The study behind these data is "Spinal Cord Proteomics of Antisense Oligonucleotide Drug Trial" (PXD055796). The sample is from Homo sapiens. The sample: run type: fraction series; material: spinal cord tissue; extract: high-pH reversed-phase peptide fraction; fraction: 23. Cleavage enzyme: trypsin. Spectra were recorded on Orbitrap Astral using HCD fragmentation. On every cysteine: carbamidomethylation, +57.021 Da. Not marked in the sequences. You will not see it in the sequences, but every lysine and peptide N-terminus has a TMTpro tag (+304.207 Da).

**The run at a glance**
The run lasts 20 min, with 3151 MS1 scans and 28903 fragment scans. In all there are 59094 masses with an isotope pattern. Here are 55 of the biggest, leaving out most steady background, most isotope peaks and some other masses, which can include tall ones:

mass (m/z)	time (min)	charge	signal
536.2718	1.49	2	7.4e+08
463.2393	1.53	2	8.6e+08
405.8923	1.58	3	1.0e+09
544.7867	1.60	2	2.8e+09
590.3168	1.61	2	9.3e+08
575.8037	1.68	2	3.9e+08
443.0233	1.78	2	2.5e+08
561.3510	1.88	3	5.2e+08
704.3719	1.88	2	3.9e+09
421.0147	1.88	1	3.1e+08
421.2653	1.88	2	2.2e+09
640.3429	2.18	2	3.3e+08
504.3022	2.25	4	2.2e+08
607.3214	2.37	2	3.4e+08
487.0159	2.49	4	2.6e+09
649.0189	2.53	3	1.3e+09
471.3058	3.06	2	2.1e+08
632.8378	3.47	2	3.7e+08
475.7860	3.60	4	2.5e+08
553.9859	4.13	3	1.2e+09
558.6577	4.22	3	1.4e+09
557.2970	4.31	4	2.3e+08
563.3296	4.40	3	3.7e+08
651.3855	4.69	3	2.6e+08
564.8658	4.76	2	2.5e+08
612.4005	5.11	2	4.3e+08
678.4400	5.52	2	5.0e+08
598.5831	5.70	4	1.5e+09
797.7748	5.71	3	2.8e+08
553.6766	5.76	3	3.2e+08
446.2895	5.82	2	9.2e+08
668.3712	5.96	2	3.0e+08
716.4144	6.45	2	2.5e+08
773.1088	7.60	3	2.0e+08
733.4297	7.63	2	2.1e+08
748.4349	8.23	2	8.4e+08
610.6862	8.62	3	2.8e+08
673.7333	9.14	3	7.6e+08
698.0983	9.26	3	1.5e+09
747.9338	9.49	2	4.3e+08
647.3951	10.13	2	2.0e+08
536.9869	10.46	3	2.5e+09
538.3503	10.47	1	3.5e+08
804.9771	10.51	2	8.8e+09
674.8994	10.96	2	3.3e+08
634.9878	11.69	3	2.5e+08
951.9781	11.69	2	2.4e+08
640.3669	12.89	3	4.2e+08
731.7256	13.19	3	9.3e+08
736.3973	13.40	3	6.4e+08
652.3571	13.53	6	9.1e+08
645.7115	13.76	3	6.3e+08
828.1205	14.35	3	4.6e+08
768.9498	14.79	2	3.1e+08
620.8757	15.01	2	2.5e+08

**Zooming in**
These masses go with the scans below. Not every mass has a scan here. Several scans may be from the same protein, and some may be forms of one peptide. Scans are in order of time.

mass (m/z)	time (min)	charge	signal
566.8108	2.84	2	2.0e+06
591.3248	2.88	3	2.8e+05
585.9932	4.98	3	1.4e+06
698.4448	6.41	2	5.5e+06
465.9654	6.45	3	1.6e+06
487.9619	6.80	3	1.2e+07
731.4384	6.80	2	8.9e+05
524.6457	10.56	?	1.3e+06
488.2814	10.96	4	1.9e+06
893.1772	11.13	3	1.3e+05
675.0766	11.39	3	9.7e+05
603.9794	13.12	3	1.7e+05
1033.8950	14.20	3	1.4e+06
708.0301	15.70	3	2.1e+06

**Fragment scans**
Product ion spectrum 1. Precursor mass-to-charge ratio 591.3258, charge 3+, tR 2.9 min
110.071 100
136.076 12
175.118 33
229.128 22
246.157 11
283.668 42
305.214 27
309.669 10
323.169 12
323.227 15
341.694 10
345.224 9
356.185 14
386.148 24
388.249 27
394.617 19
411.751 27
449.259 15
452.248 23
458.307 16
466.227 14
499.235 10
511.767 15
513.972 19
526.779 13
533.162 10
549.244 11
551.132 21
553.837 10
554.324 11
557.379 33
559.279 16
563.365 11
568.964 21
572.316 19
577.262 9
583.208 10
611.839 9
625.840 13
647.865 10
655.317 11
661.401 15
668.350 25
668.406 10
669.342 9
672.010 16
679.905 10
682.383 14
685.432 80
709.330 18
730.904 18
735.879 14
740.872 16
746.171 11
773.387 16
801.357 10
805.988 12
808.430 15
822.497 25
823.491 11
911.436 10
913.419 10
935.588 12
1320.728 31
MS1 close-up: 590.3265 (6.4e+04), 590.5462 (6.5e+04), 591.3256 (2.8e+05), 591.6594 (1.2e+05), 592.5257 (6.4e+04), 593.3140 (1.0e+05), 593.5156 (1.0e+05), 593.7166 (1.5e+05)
Identified fragments:
m/z 110.07: imm. H
m/z 175.12: y1
m/z 229.13: y2-NH3
m/z 246.16: y2
m/z 305.21: tag ion
m/z 345.22: y3
m/z 386.15: PCQ internal
m/z 411.75: y7++
m/z 452.25: b1
m/z 458.31: y4
m/z 499.24: PCQL internal
m/z 557.38: y5
m/z 668.41: y6-NH3
m/z 685.43: y6
m/z 709.33: b3
m/z 773.39: b4-CH4SO
m/z 822.50: y7
m/z 935.59: y8
m/z 1320.73: y11
Possible peptides:
1) M[Oxidation]PCQLHQVIVAR - 99%
Source protein: Calpain-2 catalytic subunit (CAPN2, P17655)

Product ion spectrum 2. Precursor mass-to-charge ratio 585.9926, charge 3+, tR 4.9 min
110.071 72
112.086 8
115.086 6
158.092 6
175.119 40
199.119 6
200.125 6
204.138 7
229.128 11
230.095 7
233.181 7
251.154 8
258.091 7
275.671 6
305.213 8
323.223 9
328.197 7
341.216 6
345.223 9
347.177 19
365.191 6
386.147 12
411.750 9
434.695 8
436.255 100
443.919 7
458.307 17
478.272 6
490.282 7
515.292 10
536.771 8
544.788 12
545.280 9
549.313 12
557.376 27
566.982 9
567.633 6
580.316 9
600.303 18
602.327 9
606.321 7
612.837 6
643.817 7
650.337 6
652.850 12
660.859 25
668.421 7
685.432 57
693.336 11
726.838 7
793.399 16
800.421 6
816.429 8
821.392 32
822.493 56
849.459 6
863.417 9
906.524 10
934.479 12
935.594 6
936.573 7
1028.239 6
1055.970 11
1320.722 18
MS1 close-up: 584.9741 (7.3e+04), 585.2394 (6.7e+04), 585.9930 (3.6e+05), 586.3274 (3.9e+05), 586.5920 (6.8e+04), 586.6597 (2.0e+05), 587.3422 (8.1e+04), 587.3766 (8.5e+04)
Against scan 1, the neutral mass is about 16.00 Da lighter. Shared peaks include that scan's y1, y3, y4, y5, y6, y7, y7++ and y11. Shifted by that mass: scan 1's b1 to 436.26, b3 to 693.34.
Identified fragments:
m/z 110.07: imm. H
m/z 112.09: imm. R-NH3
m/z 158.09: y1-NH3
m/z 175.12: y1
m/z 229.13: y2-NH3
m/z 230.10: PC-CO internal
m/z 258.09: PC internal
m/z 305.21: tag ion
m/z 328.20: y3-NH3
m/z 341.22: QVI internal
m/z 345.22: y3
m/z 365.19: HQV internal
m/z 386.15: PCQ internal
m/z 411.75: y7++
m/z 436.26: b1
m/z 458.31: y4
m/z 478.27: LHQV internal
m/z 515.29: b2-H2O
m/z 557.38: y5
m/z 580.32: parent-NH3+++
m/z 600.30: b7++
m/z 660.86: y11++
m/z 685.43: y6
m/z 693.34: b3
m/z 793.40: a4
m/z 821.39: b4
m/z 822.49: y7
m/z 934.48: b5
m/z 1320.72: y11
Possible peptides:
1) MPCQLHQVIVAR - 99%
Source protein: Calpain-2 catalytic subunit (CAPN2, P17655)

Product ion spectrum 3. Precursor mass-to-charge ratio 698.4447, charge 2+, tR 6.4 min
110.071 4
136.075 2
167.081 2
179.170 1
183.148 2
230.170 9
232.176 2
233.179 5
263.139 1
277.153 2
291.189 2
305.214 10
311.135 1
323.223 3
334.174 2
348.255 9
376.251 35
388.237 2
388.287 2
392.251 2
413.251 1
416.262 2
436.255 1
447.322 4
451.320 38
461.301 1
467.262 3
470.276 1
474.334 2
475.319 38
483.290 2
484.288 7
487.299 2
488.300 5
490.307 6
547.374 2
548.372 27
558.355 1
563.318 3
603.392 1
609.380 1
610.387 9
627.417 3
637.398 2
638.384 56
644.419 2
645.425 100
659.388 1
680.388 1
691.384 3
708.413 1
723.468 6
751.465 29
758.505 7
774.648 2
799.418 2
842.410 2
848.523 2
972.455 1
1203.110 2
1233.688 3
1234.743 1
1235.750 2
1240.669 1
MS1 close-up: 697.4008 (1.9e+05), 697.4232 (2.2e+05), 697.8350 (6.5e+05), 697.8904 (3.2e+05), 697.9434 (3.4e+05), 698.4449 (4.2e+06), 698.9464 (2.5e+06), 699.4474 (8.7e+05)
Identified fragments:
m/z 136.08: imm. Y
m/z 263.14: VY internal
m/z 277.15: YL internal
m/z 305.21: tag ion
m/z 348.26: a1
m/z 376.25: b1
m/z 447.32: a2
m/z 451.32: y1
m/z 475.32: b2
m/z 548.37: y2
m/z 610.39: a3
m/z 627.42: y3-H2O
m/z 638.38: b3
m/z 645.43: y3
m/z 723.47: a4
m/z 751.47: b4
m/z 758.51: y4
m/z 848.52: b5
Possible peptides:
1) AVYLPPK - 99%
Source protein: S-formylglutathione hydrolase (ESD, P10768)

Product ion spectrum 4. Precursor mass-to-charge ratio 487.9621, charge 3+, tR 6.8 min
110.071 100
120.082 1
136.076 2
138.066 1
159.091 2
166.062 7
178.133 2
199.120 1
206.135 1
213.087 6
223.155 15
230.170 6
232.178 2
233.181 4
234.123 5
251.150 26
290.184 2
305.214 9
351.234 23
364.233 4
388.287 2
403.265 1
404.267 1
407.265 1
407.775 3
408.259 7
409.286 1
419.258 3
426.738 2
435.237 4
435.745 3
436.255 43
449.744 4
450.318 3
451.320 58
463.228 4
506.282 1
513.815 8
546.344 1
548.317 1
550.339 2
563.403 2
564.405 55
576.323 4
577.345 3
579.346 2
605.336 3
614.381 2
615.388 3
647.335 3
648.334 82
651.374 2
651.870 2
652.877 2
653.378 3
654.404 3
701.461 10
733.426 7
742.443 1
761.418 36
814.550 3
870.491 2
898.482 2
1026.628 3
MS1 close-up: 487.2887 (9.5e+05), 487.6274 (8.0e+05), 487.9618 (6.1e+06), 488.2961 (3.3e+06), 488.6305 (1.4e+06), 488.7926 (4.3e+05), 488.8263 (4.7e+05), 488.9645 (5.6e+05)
Identified fragments:
m/z 110.07: imm. H
m/z 213.09: PD internal
m/z 223.16: LH-CO internal
m/z 251.15: LH internal
m/z 305.21: tag ion
m/z 351.23: y3++
m/z 364.23: LHL internal
m/z 407.78: y4++
m/z 408.26: a1
m/z 436.26: b1
m/z 449.74: b5++
m/z 451.32: y1
m/z 463.23: PDLH internal
m/z 506.28: b6++
m/z 513.82: y6++
m/z 564.41: y2
m/z 648.33: b3
m/z 701.46: y3
m/z 733.43: a4
m/z 761.42: b4
m/z 814.55: y4
m/z 898.48: b5
m/z 1026.63: y6
Possible peptides:
1) MPDLHLK - 98%
Source protein: Neuroblast differentiation-associated protein AHNAK (AHNAK, Q09666)

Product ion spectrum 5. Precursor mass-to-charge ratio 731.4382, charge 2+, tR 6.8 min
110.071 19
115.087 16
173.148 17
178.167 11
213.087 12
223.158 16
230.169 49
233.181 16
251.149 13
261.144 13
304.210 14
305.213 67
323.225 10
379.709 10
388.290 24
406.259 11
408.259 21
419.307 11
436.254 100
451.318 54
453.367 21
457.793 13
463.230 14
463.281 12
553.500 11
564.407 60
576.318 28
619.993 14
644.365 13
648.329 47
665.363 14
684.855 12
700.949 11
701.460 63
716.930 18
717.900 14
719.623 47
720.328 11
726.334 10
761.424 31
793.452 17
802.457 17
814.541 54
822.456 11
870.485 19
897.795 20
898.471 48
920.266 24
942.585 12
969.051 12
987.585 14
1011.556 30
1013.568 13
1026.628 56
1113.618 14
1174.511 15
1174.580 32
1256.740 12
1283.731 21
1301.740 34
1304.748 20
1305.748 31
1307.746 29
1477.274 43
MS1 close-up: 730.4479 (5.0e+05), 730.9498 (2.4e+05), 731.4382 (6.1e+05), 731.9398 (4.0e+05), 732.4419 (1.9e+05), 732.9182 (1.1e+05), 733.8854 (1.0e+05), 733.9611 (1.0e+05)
Same neutral mass as scan 4, at another charge and at about the same time. The peaks in common include that scan's b3, b4, b5, y1, y2, y3, y4 and y6.
Identified fragments:
m/z 110.07: imm. H
m/z 305.21: tag ion
m/z 408.26: a1
m/z 436.25: b1
m/z 451.32: y1
m/z 463.23: PDLH internal
m/z 564.41: y2
m/z 648.33: b3
m/z 701.46: y3
m/z 761.42: b4
m/z 814.54: y4
m/z 898.47: b5
m/z 1011.56: b6
m/z 1026.63: y6
Possible peptides:
1) MPDLHLK - 95%
Source protein: Neuroblast differentiation-associated protein AHNAK (AHNAK, Q09666)

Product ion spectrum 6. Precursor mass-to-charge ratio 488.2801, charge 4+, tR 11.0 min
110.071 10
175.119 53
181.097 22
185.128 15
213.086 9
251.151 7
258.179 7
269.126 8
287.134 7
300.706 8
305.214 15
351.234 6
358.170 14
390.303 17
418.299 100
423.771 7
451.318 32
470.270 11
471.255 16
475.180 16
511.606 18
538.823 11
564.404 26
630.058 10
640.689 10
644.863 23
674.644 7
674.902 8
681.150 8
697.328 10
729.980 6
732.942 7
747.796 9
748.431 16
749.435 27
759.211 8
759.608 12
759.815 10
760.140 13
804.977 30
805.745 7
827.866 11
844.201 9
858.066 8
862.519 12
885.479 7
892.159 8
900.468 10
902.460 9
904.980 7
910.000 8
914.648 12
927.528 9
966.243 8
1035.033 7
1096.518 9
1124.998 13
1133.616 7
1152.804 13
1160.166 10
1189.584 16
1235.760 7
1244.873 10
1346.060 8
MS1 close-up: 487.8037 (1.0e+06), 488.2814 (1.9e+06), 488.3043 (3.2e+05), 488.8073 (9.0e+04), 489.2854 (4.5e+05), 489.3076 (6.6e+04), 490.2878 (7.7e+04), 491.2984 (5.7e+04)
Identified fragments:
m/z 110.07: imm. H
m/z 305.21: tag ion
m/z 351.23: y3++
m/z 390.30: a1
m/z 418.30: b1
m/z 451.32: y1
m/z 475.18: PDFD internal
m/z 511.61: y10+++
m/z 538.82: y6++
m/z 564.40: y2
m/z 644.86: y8++
Possible peptides:
1) IPM[Oxidation]PDFDLHLK - 99%
Source protein: Neuroblast differentiation-associated protein AHNAK (AHNAK, Q09666)

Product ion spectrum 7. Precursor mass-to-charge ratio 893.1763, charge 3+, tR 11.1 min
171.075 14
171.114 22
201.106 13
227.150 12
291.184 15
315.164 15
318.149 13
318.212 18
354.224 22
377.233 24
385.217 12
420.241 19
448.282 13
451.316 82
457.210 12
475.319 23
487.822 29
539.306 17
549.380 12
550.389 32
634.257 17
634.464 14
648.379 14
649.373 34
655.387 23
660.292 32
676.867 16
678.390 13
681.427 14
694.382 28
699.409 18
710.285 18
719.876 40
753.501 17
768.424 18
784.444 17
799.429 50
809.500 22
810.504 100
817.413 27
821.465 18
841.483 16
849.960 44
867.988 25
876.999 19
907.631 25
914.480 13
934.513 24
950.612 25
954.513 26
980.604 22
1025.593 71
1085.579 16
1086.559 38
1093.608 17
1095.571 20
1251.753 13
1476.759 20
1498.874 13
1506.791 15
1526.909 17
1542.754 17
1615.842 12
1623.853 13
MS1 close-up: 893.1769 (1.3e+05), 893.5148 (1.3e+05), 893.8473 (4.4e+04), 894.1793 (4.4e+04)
Identified fragments:
m/z 451.32: y1
m/z 475.32: b2
m/z 550.39: y2
m/z 699.41: b7++
m/z 810.50: y4
m/z 841.48: b10++
m/z 867.99: b11-H2O++
m/z 877.00: b11++
m/z 934.51: b12++
Possible peptides:
1) GLKPMDFNGLADPYVK - 99%
Source protein: Double C2-like domain-containing protein alpha (DOC2A, Q14183)

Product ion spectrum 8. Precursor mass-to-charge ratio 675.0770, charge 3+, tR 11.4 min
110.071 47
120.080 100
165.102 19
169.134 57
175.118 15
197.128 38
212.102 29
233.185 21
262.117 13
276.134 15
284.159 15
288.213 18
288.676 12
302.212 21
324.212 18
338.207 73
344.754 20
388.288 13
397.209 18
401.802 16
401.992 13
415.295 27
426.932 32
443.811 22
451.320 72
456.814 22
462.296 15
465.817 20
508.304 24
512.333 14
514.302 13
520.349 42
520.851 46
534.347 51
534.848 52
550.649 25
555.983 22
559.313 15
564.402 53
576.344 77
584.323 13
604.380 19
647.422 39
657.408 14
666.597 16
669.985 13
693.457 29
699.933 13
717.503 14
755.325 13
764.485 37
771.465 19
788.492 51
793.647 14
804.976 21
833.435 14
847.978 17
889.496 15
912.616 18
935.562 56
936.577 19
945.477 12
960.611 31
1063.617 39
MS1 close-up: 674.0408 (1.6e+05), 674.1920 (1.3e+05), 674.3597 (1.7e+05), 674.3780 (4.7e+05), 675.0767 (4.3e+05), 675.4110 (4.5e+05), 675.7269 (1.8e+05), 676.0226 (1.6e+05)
Identified fragments:
m/z 120.08: imm. F
m/z 169.13: PV-CO internal
m/z 197.13: PV internal
m/z 276.13: FQ internal
m/z 288.68: b2++
m/z 338.21: b3++
m/z 397.21: PVAE internal
m/z 451.32: y1
m/z 462.30: b1
m/z 559.31: b2-NH3
m/z 564.40: y2
m/z 576.34: b2
m/z 647.42: a3
m/z 657.41: b3-H2O
m/z 693.46: y3
m/z 764.49: y4
m/z 771.47: b4-NH3
m/z 788.49: b4
m/z 935.56: b5
m/z 960.61: y6
m/z 1063.62: b6
Possible peptides:
1) R[Deamidated]NVIFQPVAELK - 85%
Source protein: ATP-dependent 6-phosphofructokinase, platelet type (PFKP, Q01813)

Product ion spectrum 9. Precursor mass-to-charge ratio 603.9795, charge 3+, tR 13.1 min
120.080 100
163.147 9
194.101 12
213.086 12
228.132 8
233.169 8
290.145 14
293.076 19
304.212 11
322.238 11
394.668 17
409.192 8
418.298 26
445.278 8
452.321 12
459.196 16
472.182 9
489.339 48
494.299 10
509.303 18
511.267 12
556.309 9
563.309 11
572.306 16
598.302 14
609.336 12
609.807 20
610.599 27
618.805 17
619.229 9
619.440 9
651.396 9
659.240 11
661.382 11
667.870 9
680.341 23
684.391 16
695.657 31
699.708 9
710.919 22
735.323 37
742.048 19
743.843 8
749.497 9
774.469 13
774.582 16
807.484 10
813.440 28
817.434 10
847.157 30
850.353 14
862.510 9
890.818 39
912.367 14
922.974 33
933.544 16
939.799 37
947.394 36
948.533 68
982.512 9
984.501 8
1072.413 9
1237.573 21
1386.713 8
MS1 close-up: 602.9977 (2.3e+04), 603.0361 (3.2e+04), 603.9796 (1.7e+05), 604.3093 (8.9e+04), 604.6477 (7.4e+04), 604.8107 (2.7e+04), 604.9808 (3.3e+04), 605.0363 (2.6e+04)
Identified fragments:
m/z 120.08: imm. F
m/z 290.15: y2
m/z 418.30: b1
m/z 459.20: y3-NH3
m/z 472.18: PDVC internal
m/z 489.34: b2
m/z 598.30: parent-NH3+++
m/z 619.23: y4-NH3
m/z 735.32: y5
m/z 749.50: b4
m/z 850.35: y6
m/z 947.39: y7
Possible peptides:
1) LALFNPDVCWDR - 99%
Source protein: Cytochrome c oxidase subunit NDUFA4 (NDUFA4, O00483)

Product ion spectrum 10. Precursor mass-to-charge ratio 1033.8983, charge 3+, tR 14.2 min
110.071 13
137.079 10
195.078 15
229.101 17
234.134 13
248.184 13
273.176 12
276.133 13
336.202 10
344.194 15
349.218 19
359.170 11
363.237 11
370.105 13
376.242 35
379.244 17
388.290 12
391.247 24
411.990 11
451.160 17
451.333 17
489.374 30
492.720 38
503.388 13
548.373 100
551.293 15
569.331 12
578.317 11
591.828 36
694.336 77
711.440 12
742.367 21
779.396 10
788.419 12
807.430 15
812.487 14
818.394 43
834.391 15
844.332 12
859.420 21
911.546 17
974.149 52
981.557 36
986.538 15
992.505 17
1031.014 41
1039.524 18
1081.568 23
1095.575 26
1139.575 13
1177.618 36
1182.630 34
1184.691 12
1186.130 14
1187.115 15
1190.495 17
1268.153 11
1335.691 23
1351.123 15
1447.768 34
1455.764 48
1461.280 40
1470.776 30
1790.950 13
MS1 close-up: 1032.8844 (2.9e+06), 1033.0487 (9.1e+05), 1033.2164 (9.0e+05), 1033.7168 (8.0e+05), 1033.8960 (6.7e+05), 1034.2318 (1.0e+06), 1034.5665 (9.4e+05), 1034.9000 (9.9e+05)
Identified fragments:
m/z 344.19: FPV internal
m/z 359.17: NFP internal
m/z 548.37: y2
m/z 694.34: b3
m/z 711.44: y3
m/z 807.43: b4
m/z 812.49: y4
m/z 911.55: y5
m/z 992.51: b6
m/z 1139.58: b7
m/z 1186.13: b18-H2O++
m/z 1268.15: b19-NH3++
m/z 1335.69: b9
Possible peptides:
1) MEEIANFPVRPSDVWIVTYPK - 90%
Source protein: Sulfotransferase 4A1 (SULT4A1, Q9BR01)

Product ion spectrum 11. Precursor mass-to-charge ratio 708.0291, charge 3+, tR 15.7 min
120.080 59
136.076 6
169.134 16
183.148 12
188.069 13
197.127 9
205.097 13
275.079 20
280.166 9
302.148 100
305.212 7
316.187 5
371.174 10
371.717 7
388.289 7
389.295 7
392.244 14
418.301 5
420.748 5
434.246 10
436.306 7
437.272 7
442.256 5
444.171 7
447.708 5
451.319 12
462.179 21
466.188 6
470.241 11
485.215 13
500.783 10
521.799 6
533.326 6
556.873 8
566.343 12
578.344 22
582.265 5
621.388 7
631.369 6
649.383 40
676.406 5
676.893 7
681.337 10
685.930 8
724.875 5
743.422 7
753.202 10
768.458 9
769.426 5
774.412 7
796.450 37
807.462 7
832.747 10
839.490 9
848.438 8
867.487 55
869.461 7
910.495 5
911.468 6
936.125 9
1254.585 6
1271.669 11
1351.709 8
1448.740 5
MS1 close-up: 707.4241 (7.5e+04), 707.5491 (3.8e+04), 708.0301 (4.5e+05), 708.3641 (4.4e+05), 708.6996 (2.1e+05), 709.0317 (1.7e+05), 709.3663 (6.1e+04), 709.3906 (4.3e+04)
Identified fragments:
m/z 120.08: imm. F
m/z 169.13: PV-CO internal
m/z 197.13: PV internal
m/z 205.10: y1
m/z 275.08: CN internal
m/z 302.15: y2
m/z 305.21: tag ion
m/z 371.17: PIC internal
m/z 392.24: b1
m/z 444.17: y3-H2O
m/z 462.18: y3
m/z 470.24: PVLC internal
m/z 485.22: PICN internal
m/z 578.34: b3
m/z 582.27: PICNP internal
m/z 621.39: a4
m/z 631.37: b4-H2O
m/z 649.38: b4
m/z 681.34: PICNPV internal
m/z 768.46: a5
m/z 796.45: b5
m/z 839.49: a6
m/z 867.49: b6
m/z 1351.71: b10
m/z 1448.74: b11
Possible peptides:
1) SVSAFAPICNPVLCPW - 99%
Source protein: S-formylglutathione hydrolase (ESD, P10768)

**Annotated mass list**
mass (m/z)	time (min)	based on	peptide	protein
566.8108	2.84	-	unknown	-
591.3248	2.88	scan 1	M[Oxidation]PCQLHQVIVAR	CAPN2
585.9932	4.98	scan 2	MPCQLHQVIVAR	CAPN2
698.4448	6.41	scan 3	AVYLPPK	ESD
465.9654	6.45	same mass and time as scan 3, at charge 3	AVYLPPK	ESD
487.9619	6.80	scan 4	MPDLHLK	AHNAK
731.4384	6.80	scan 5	MPDLHLK	AHNAK
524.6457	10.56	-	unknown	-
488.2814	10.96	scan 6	IPM[Oxidation]PDFDLHLK	AHNAK
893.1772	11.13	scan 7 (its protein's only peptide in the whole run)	GLKPMDFNGLADPYVK	DOC2A (rests on one peptide)
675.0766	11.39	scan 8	R[Deamidated]NVIFQPVAELK	PFKP
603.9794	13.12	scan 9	LALFNPDVCWDR	NDUFA4
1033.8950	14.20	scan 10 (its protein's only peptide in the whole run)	MEEIANFPVRPSDVWIVTYPK	SULT4A1 (rests on one peptide)
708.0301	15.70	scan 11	SVSAFAPICNPVLCPW	ESD

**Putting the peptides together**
- Scans 3 and 11: 2 peptides of S-formylglutathione hydrolase (ESD, P10768). These scans cover residues 33-39 and 168-183 of its 282 residues.
- Scans 4, 5 and 6: 2 peptides of Neuroblast differentiation-associated protein AHNAK (AHNAK, Q09666). These scans cover residues 2963-2973 and 4119-4125 of its 5890 residues.